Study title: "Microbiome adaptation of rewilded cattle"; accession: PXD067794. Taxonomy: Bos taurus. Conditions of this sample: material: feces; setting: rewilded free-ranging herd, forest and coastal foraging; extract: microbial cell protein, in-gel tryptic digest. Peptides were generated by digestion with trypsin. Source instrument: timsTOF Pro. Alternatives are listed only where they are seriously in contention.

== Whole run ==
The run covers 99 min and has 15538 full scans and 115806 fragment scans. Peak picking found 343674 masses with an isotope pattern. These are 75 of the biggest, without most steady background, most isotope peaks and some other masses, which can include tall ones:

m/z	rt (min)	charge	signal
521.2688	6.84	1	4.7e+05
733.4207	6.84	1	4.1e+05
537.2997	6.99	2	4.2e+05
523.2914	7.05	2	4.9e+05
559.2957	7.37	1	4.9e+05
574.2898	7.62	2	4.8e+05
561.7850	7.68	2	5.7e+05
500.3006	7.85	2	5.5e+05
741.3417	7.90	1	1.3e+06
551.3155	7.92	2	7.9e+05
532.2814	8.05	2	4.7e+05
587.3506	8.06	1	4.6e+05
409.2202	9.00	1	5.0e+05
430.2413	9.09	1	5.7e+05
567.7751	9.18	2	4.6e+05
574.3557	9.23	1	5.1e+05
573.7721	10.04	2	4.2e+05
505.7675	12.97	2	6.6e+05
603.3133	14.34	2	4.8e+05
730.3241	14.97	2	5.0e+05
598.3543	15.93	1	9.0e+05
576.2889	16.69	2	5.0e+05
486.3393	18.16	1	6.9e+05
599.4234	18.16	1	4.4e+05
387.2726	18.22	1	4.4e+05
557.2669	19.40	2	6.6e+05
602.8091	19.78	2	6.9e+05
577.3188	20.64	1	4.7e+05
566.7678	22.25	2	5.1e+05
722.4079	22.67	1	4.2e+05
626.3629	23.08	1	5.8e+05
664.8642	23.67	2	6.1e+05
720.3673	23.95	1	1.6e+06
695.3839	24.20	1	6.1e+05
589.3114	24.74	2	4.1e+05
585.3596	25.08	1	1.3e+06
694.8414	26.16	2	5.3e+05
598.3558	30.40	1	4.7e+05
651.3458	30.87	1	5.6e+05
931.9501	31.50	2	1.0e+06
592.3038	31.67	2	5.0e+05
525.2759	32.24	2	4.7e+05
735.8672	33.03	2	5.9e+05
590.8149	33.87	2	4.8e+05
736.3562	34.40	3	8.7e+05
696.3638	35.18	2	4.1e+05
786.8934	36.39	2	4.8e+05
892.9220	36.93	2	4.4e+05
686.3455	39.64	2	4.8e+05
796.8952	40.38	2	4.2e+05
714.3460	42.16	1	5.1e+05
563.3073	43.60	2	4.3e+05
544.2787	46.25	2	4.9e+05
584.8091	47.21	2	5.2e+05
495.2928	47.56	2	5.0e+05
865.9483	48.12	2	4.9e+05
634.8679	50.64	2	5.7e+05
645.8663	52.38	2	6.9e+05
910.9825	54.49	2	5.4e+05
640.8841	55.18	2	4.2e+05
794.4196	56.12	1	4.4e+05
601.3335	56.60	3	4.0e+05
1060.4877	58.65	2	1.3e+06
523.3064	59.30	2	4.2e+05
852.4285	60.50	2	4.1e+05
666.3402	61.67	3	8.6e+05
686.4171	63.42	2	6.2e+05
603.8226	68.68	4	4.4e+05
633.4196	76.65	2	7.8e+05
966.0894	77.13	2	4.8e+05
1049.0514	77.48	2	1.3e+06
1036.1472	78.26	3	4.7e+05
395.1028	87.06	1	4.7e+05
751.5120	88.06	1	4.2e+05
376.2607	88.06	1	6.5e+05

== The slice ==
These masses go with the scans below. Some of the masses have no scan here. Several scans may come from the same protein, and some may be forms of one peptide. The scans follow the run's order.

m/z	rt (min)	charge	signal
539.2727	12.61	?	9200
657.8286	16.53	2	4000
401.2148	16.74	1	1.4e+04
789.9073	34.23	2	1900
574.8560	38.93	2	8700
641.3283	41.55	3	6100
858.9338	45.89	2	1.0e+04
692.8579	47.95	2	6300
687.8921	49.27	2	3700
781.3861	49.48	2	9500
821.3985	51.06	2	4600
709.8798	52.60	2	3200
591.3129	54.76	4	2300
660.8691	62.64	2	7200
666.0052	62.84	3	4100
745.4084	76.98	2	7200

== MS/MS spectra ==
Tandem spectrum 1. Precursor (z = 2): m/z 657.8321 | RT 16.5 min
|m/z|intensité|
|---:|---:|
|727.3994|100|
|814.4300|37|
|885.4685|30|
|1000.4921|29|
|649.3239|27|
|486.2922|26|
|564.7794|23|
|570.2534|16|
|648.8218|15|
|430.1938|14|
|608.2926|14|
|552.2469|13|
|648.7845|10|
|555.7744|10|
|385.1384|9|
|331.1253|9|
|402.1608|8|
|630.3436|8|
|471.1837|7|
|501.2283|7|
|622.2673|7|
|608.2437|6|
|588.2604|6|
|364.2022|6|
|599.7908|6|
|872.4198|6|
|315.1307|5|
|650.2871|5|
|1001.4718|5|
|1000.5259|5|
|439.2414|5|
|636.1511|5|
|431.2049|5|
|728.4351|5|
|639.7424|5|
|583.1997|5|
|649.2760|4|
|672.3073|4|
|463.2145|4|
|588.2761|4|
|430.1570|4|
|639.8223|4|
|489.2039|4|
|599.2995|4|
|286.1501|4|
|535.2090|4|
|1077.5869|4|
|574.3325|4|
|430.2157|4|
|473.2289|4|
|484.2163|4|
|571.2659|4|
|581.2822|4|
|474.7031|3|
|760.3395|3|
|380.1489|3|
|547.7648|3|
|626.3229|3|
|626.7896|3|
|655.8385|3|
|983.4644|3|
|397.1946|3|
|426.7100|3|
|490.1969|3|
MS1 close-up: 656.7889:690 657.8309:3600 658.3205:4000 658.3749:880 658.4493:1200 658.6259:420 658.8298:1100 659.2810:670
Fragment ions:
- y4, 486.2922
- y6, 630.3436
- y7, 727.3994
- y7^2, 364.2022
- y8, 814.4300
- y9, 885.4685
- y10, 1000.4921
- y11^2, 564.7794
- y12^2, 608.2926
- b4, 430.1938
- b5, 501.2283
- b6, 588.2604
- y10-17, 983.4644
- y11-18^2, 555.7744
- b6-18, 570.2534
- precursor-18^2, 648.8218
- precursor-17^2, 649.3239
- QDA internal, 315.1307
- SQD internal, 331.1253
- SQDA internal, 402.1608
Possible identities:
1) VSQDASPGSPLEK	0.99

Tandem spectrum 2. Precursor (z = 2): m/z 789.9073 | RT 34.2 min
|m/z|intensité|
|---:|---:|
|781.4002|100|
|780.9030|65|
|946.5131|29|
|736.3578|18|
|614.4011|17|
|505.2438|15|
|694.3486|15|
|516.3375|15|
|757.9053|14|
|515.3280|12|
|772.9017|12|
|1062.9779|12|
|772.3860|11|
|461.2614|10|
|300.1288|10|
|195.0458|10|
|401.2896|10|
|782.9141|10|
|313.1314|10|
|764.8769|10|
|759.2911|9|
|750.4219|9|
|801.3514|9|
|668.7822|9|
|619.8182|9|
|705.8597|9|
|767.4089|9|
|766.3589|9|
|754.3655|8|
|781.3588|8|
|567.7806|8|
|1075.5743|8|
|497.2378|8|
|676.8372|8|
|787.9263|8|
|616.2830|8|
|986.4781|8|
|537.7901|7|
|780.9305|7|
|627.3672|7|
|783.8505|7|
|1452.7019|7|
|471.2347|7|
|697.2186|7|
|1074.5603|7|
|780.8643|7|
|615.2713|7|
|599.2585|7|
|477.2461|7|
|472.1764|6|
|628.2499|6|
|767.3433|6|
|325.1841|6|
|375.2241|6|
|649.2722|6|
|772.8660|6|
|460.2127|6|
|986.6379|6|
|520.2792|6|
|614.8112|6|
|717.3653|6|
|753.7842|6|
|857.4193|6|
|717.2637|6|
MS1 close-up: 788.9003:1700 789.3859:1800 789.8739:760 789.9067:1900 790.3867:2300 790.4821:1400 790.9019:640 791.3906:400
Fragment ions:
- y3, 401.2896
- y4, 515.3280
- y5, 614.4011
- y8, 946.5131
- y9, 1074.5603
- y9^2, 537.7901
- b4, 505.2438
- y12-17^2, 717.3653
- b5-17, 616.2830
- b7-17, 801.3514
- a4, 477.2461
- precursor-64^2, 757.9053
- precursor-18^2, 780.9030
- precursor-17^2, 781.4002
Possible identities:
1) QVNYQGQM(+15.99)VNLIR	0.90

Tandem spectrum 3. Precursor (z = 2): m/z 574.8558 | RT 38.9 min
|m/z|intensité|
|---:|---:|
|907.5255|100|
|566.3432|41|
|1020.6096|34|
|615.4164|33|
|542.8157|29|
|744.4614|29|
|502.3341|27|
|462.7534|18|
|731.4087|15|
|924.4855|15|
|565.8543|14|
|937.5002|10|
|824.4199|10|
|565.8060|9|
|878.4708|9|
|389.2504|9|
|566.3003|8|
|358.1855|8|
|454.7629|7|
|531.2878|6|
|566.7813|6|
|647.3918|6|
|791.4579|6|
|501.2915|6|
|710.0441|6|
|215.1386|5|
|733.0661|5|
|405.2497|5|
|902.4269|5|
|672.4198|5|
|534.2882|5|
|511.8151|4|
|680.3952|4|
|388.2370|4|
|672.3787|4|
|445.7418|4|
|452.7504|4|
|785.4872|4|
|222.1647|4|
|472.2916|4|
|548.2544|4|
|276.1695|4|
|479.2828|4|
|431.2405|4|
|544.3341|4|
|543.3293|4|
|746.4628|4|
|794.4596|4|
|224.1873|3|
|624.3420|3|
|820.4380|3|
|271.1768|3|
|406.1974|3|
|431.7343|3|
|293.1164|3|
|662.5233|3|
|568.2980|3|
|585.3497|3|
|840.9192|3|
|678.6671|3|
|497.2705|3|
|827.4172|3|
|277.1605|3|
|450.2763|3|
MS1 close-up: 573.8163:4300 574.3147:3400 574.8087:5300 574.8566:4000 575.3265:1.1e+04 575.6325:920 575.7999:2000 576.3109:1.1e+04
Fragment ions:
- y2, 276.1695
- y3, 389.2504
- y4, 502.3341
- y5, 615.4164
- y6, 744.4614
- y7, 907.5255
- y8, 1020.6096
- b3, 405.2497
- b4, 534.2882
- b8-17^2, 479.2828
- precursor-18^2, 565.8543
- precursor-17^2, 566.3432
- IT internal, 215.1386
- LYE internal, 406.1974
Possible identities:
1) KLYELIITR	0.99

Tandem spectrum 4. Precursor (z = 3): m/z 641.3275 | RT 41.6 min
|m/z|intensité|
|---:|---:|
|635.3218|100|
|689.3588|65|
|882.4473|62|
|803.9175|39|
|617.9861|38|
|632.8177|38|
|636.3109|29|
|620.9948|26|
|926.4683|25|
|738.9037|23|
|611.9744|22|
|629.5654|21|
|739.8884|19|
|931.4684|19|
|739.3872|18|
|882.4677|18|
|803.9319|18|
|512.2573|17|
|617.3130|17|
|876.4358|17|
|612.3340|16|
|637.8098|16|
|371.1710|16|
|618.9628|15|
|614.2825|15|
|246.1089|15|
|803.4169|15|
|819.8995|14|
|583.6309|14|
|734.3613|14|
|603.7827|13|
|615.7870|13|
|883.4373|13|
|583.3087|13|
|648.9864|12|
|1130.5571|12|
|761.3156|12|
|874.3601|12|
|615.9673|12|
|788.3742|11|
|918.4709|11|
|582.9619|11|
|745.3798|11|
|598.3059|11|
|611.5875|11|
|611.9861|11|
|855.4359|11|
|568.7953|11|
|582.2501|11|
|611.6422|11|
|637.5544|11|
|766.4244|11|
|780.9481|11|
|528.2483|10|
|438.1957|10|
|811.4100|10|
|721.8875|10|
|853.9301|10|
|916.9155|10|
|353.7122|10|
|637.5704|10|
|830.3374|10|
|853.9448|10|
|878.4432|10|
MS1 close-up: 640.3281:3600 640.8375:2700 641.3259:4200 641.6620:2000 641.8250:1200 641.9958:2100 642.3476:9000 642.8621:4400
Fragment ions:
- y8, 876.4358
- y9^2, 512.2573
- y10^2, 568.7953
- y11^2, 632.8177
- y12^2, 689.3588
- y13^2, 738.9037
- y14^2, 803.4169
- y15^2, 853.9448
- y16^2, 882.4473
- precursor-18^3, 635.3218
- SGT internal, 246.1089
Possible identities:
1) ASGTEVIQLFPEKGNM(+15.99)GK	0.99

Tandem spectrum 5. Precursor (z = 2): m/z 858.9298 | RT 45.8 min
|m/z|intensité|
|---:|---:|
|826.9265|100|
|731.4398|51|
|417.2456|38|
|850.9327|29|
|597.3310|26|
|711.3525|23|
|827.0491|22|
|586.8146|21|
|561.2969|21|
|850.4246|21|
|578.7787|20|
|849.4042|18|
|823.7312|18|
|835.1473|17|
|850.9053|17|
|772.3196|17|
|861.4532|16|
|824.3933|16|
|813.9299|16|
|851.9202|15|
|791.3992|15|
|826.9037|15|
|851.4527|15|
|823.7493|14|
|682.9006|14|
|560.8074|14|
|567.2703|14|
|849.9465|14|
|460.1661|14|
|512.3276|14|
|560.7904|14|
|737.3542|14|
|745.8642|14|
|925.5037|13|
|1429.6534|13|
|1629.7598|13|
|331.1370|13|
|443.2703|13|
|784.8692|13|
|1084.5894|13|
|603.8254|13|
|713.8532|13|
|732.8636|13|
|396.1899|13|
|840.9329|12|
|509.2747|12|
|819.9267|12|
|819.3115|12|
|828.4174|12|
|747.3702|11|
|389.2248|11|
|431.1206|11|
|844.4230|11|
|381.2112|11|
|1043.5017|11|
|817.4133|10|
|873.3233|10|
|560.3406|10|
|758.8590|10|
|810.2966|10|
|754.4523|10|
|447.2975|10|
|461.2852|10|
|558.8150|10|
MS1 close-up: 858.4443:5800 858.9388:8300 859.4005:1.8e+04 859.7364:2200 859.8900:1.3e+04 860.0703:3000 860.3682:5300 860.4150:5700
Fragment ions:
- y3, 417.2456
- y6, 731.4398
- y9^2, 560.8074
- y12^2, 711.3525
- b8, 873.3233
- b13, 1429.6534
- precursor-64^2, 826.9265
- precursor-17^2, 850.4246
- precursor-17^2 13C, 850.9327
Possible identities:
1) (-17.03)-QLAGEDM(+15.99)EISVKELR	0.90

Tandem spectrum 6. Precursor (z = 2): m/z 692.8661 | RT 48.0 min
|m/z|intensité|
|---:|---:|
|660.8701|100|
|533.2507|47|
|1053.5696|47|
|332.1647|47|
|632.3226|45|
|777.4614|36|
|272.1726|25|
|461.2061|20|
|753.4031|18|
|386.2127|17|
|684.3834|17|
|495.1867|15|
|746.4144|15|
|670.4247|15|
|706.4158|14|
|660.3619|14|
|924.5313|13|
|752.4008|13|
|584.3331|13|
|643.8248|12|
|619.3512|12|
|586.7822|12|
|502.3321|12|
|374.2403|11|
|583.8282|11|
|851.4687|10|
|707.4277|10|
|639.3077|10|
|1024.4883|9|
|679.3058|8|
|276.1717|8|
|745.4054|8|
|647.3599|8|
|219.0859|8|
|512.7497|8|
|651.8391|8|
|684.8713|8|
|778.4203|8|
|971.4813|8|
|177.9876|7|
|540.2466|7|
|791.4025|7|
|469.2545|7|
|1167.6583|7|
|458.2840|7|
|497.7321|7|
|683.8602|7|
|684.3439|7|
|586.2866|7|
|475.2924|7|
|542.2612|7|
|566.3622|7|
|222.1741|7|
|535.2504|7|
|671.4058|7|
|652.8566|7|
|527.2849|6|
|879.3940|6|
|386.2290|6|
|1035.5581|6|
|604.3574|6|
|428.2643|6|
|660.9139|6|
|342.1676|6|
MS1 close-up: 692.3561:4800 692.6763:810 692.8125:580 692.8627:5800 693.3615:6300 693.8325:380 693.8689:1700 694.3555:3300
Fragment ions:
- y3, 374.2403
- y4, 502.3321
- y6, 706.4158
- y7, 777.4614
- y8, 924.5313
- y9, 1053.5696
- y9^2, 527.2849
- y10^2, 583.8282
- y11^2, 619.3512
- b3, 332.1647
- b4, 461.2061
- b6, 679.3058
- y9-18, 1035.5581
- b9-17^2, 497.7321
- precursor-64^2, 660.8701
- precursor-18^2, 683.8602
- precursor-17^2, 684.3439
- y10^2 13C, 584.3331
Possible identities:
1) M(+15.99)AIEFAGFKLNK	0.99

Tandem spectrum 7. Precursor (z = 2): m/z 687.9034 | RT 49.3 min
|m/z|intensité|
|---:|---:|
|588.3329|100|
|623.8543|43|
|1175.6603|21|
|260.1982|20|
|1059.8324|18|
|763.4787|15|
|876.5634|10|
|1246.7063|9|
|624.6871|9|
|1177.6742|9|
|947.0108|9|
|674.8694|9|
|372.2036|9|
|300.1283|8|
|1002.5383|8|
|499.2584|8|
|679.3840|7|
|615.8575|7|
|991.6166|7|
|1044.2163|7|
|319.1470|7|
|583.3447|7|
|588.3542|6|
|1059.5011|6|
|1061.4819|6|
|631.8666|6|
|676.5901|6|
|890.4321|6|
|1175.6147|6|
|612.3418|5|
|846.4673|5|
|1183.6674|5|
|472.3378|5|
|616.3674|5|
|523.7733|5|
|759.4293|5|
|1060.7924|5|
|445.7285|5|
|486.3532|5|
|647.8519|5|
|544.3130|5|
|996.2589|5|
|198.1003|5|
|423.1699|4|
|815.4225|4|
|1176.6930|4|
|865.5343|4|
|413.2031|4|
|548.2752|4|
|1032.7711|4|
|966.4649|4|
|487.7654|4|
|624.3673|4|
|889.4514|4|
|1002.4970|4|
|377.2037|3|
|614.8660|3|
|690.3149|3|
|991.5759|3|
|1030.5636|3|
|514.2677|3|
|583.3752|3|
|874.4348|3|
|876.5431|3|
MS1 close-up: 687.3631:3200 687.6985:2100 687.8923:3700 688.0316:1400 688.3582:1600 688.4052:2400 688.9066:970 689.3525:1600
Fragment ions:
- y2, 260.1982
- y6, 763.4787
- y7, 876.5634
- y8, 991.5759
- y10, 1175.6603
- y10^2, 588.3329
- y11, 1246.7063
- y11^2, 623.8543
- b5, 499.2584
- b6, 612.3418
- b8, 889.4514
- b9, 1002.5383
- b11^2, 614.8660
- y5-17, 583.3752
- precursor-17^2, 679.3840
- PSDL internal, 413.2031
- PSDLYN internal, 690.3149
Possible identities:
1) KAPSDLYNIILK	0.99

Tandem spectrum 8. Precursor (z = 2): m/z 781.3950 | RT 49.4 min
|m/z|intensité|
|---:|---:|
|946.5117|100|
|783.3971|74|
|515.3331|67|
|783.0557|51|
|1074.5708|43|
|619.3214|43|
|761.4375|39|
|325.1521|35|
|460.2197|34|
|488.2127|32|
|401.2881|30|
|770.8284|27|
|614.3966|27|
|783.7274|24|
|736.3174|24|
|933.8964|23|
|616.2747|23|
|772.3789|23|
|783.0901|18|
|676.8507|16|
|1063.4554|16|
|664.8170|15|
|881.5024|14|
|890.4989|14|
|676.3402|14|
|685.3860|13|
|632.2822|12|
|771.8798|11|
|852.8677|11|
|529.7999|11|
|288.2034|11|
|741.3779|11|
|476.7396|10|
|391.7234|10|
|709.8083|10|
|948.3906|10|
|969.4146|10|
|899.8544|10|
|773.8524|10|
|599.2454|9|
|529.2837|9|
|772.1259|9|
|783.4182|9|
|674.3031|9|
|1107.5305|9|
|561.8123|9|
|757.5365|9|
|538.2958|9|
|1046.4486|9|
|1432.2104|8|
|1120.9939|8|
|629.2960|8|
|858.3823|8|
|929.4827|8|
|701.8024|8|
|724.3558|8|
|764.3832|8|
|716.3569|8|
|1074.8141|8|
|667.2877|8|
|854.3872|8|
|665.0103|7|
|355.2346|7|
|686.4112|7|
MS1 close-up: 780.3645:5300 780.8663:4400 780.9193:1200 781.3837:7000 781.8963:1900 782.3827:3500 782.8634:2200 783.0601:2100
Compared with scan 2, the neutral mass is about 17.02 Da lighter. Recurring here: that scan's y3, y4, y5, y8 and y9. Shifted by that mass: that scan's b4 to 488.2127.
Fragment ions:
- y2, 288.2034
- y3, 401.2881
- y4, 515.3331
- y5, 614.3966
- y6, 761.4375
- y8, 946.5117
- y9, 1074.5708
- y10^2, 619.3214
- y11^2, 676.3402
- b3, 325.1521
- b4, 488.2127
- b5, 616.2747
- b8, 948.3906
- y8-17, 929.4827
- y9-17^2, 529.2837
- b5-17, 599.2454
- a4, 460.2197
- precursor-18^2, 772.3789
Possible identities:
1) (-17.03)-QVNYQGQM(+15.99)VNLIR	0.99

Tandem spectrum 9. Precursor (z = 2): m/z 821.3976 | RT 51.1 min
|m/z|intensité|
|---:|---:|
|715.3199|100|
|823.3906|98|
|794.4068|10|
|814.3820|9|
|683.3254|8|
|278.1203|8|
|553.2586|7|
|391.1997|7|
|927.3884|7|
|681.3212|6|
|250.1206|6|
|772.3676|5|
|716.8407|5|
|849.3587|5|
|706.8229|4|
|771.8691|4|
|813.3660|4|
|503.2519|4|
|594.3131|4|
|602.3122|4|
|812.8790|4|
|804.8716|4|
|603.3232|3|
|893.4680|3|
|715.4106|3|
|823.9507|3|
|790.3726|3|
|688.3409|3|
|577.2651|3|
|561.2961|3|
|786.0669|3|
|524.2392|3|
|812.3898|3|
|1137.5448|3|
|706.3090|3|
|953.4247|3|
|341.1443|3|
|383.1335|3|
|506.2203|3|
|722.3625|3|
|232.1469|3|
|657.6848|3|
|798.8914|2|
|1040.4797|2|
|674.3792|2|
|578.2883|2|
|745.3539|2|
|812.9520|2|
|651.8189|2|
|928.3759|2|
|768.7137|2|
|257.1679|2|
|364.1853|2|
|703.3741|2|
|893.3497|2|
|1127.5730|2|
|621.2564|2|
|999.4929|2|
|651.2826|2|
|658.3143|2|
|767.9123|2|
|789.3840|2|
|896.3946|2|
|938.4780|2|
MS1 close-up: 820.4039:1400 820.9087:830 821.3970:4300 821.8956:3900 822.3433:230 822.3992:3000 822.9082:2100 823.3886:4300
Fragment ions: none made
Possible identities: no confident match

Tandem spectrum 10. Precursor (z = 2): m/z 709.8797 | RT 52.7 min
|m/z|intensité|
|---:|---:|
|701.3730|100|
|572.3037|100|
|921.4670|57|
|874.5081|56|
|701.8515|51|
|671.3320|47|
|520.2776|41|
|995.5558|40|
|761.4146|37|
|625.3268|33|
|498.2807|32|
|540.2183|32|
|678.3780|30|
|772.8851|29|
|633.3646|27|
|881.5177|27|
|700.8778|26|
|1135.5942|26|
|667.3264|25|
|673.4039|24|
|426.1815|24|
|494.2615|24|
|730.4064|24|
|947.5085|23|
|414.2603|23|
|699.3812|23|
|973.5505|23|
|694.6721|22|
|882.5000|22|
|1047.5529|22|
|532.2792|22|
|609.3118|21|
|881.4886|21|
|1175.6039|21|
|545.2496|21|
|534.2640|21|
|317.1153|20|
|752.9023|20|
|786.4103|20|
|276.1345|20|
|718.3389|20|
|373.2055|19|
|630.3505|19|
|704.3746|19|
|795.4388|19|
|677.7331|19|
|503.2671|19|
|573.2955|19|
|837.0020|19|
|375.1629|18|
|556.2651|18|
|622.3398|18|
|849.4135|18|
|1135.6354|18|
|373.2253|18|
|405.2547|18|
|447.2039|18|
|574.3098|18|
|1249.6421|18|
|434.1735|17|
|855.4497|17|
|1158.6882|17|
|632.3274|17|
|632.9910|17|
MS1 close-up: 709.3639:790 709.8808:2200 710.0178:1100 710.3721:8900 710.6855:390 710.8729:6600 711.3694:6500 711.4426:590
Fragment ions:
- y3, 373.2055
- y4, 520.2776
- y5, 633.3646
- y6, 761.4146
- y7, 874.5081
- b6, 545.2496
- b8, 786.4103
- y11-17^2, 622.3398
- b9-18, 881.4886
- precursor-18^2, 700.8778
- precursor-17^2, 701.3730
- b9-18 13C, 882.5000
Possible identities:
1) ASGTEVIQLFPEK	0.90
Probably mixed in: AVNTLNEALEFAK [z=2] - y4 494.2615, y8 921.4670, y10 1135.5942, y11 1249.6421

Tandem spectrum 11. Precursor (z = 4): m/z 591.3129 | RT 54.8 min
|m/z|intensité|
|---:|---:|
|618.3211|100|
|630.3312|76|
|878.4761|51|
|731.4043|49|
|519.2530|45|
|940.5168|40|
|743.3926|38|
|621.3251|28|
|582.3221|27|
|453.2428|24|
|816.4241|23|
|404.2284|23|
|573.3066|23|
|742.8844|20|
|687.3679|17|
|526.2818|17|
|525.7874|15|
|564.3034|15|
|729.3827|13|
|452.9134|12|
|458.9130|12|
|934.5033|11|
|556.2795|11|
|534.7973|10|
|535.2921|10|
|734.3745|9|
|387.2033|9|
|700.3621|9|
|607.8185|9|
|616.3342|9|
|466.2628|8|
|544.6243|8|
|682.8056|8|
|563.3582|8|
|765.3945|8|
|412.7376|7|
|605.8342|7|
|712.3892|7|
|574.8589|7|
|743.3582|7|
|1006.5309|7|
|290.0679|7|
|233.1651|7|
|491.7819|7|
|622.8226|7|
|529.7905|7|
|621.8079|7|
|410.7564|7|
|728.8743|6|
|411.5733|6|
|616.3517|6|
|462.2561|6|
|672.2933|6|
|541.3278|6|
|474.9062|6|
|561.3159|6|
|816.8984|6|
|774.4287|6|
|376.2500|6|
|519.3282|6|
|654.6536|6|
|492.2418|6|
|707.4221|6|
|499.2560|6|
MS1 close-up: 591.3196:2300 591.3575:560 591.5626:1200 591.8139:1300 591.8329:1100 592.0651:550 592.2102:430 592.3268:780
Fragment ions:
- y4, 404.2284
- y5, 519.2530
- y6, 618.3211
- y7, 731.4043
- y8, 878.4761
- y9, 1006.5309
- b8^2, 529.7905
- b9^2, 573.3066
- b10^2, 630.3312
- b11^3, 452.9134
- b12^2, 742.8844
- b13^2, 816.4241
- b13^3, 544.6243
- b14^3, 582.3221
- y4-17, 387.2033
- b9-18^2, 564.3034
- b10-18^2, 621.3251
- b10-17^2, 621.8079
- b12-17^2, 734.3745
Possible identities:
1) WKRPTELFSNPQFIVDGATR	0.90

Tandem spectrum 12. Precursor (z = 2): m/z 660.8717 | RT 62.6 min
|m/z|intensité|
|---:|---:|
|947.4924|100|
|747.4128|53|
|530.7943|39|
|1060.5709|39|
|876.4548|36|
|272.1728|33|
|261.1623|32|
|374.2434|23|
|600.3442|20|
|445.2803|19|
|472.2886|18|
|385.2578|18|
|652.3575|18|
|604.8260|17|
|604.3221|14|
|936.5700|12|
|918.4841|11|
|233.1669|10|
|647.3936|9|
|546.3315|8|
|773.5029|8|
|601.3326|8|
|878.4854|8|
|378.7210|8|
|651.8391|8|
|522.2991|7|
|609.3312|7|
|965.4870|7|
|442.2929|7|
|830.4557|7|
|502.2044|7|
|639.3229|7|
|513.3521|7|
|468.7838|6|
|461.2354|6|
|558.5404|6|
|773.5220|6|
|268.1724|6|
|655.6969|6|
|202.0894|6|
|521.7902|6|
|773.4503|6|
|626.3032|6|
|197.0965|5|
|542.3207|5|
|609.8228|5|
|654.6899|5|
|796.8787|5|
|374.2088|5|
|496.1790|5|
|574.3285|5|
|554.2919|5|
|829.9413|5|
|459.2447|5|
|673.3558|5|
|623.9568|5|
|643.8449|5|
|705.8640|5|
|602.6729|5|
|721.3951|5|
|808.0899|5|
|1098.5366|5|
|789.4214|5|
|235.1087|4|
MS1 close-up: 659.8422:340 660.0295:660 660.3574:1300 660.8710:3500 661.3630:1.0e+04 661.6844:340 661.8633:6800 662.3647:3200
Fragment ions:
- y2, 272.1728
- y3, 385.2578
- y4, 472.2886
- y5, 600.3442
- y6, 747.4128
- y6^2, 374.2088
- y7, 876.4548
- y8, 947.4924
- y9, 1060.5709
- y9^2, 530.7943
- y10^2, 604.3221
- b2, 261.1623
- b3, 374.2434
- b4, 445.2803
- b5, 574.3285
- b6, 721.3951
- y9-18^2, 521.7902
- b8-18, 918.4841
- a2, 233.1669
- a5, 546.3315
- precursor-17^2, 652.3575
- FLAE internal, 461.2354
- y10^2 13C, 604.8260
Possible identities:
1) LFLAEFQSIPR	0.99

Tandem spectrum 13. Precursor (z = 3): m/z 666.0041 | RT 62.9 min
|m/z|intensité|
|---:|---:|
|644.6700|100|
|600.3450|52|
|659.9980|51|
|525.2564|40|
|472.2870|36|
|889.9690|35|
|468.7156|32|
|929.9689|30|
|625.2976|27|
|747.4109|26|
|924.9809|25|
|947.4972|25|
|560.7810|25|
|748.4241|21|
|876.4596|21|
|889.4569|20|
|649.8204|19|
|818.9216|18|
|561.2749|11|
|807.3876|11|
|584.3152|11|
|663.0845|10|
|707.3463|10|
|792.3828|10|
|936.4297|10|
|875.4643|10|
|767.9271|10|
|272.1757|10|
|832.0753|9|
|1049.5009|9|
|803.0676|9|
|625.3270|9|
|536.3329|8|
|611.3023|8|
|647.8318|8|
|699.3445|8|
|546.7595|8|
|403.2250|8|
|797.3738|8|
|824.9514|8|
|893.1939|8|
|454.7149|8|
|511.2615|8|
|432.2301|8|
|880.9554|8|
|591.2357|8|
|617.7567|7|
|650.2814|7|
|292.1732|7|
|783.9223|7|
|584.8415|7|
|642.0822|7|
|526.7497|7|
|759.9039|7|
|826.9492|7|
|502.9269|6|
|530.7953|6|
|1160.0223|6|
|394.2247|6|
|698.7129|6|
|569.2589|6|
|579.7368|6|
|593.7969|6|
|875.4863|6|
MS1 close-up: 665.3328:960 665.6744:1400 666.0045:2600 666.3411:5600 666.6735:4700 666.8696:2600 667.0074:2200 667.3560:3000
Relative to scan 12, this peptide measures about 675.26 Da heavier. Shared peaks include that scan's y2, y4, y5, y6, y7, y8 and y9^2. Moved by the same mass: scan 12's b2 to 936.4297 (b8 here), b3 to 1049.5009 (b9 here).
Fragment ions:
- y2, 272.1757
- y4, 472.2870
- y5, 600.3450
- y6, 747.4109
- y7, 876.4596
- y8, 947.4972
- y9^2, 530.7953
- y15^2, 889.4569
- y16^2, 924.9809
- b8, 936.4297
- b8^2, 468.7156
- b9, 1049.5009
- b9^2, 525.2564
- b10^2, 560.7810
- b11^2, 625.2976
- y15-17^2, 880.9554
- b14-18^2, 797.3738
- precursor-64^3, 644.6700
- precursor-18^3, 659.9980
Possible identities:
1) M(+15.99)ADEGRLFLAEFQSIPR	0.99

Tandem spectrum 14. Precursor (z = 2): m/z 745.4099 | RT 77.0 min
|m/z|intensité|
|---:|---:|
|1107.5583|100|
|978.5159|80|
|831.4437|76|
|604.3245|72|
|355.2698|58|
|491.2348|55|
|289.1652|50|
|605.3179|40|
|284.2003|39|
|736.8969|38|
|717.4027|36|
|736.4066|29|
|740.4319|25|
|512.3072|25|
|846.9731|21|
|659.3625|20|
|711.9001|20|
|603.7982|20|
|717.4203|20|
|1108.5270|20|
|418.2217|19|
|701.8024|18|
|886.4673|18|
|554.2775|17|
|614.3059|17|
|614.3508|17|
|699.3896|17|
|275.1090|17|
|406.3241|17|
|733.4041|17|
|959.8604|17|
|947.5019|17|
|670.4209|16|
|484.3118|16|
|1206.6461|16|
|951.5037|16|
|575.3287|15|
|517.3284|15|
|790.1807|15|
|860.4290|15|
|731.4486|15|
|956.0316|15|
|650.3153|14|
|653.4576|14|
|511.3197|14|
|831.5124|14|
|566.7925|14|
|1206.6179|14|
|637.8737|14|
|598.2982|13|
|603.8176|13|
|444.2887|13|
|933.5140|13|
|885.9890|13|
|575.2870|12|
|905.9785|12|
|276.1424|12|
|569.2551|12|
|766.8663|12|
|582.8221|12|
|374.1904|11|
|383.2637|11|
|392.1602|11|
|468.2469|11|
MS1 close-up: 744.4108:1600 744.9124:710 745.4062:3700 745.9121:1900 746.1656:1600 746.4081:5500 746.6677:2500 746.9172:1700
Fragment ions:
- y2, 289.1652
- y3, 491.2348
- y4, 604.3245
- y5, 717.4027
- y6, 831.4437
- y7, 978.5159
- y8, 1107.5583
- y8^2, 554.2775
- y9, 1206.6179
- y9^2, 603.8176
- b3, 284.2003
- b4, 383.2637
- b5, 512.3072
- a4, 355.2698
- a5, 484.3118
- precursor-18^2, 736.4066
- precursor-17^2, 736.8969
Possible identities:
1) LGLVEFNILW(+15.99)NR	0.90

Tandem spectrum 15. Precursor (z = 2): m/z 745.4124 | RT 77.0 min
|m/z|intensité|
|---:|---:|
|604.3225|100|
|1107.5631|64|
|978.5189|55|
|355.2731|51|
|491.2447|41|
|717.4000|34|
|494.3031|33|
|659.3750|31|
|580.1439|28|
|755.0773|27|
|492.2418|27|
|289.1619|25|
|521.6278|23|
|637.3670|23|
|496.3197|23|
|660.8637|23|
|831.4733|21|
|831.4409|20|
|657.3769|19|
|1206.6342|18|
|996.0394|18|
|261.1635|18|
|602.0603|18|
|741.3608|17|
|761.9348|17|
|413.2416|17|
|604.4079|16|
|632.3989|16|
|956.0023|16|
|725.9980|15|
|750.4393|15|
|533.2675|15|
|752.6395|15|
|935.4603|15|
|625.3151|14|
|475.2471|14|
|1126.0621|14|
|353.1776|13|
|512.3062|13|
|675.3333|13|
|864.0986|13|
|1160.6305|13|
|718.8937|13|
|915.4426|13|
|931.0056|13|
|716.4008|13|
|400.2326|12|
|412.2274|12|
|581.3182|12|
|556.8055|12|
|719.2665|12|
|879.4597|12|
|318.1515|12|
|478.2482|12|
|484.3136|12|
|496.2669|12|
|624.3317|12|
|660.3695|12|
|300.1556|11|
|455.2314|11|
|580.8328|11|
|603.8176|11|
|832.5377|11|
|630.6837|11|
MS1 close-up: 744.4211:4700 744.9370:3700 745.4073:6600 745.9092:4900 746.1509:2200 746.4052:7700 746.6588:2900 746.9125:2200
Same precursor as scan 14 and at about the same time. The peaks in common include scan 14's y3, y4, y5, y6, y7, y8, y9 and y9^2.
Fragment ions:
- y2, 289.1619
- y3, 491.2447
- y4, 604.3225
- y5, 717.4000
- y6, 831.4409
- y7, 978.5189
- y8, 1107.5631
- y9, 1206.6342
- y9^2, 603.8176
- y10^2, 660.3695
- b5, 512.3062
- b6, 659.3750
- b5-18, 494.3031
- a5, 484.3136
Possible identities:
1) LGLVEFNILW(+15.99)NR	0.75
2) something unlisted	0.25

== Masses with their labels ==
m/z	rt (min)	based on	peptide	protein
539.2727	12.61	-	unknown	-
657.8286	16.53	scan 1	VSQDASPGSPLEK	HMGCS2
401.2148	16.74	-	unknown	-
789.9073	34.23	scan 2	QVNYQGQM(+15.99)VNLIR	CAPN1
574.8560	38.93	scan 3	KLYELIITR	CAPN1
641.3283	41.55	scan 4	ASGTEVIQLFPEKGNM(+15.99)GK	AIFM1
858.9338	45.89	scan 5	(-17.03)-QLAGEDM(+15.99)EISVKELR	CAPN1
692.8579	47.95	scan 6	M(+15.99)AIEFAGFKLNK	CAPN1
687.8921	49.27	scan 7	KAPSDLYNIILK	CAPN1
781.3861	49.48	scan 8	(-17.03)-QVNYQGQM(+15.99)VNLIR	CAPN1
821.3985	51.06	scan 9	unknown	-
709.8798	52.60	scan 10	ASGTEVIQLFPEK	AIFM1
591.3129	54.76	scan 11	WKRPTELFSNPQFIVDGATR	CAPN1
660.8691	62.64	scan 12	LFLAEFQSIPR	PTPRC
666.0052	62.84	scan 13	M(+15.99)ADEGRLFLAEFQSIPR	PTPRC
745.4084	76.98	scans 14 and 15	LGLVEFNILW(+15.99)NR	CAPN1

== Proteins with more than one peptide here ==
- Scans 2, 3, 5, 6, 7, 8, 11 and 14: 7 peptides of Calpain-1 catalytic subunit (CAPN1, Q27970). These scans cover residues 85-104, 229-240, 281-293, 555-569, 607-618 and 644-664 of its 716 residues. Scan 15 may belong here too.
- Scans 4 and 10: 2 peptides of Apoptosis-inducing factor 1, mitochondrial (AIFM1, A0AAA9SP56). These scans cover residues 325-342 of its 696 residues.
- Scans 12 and 13: 2 peptides of Receptor-type tyrosine-protein phosphatase C (PTPRC, A0AAA9S9Q3). These scans cover residues 675-691 of its 1334 residues.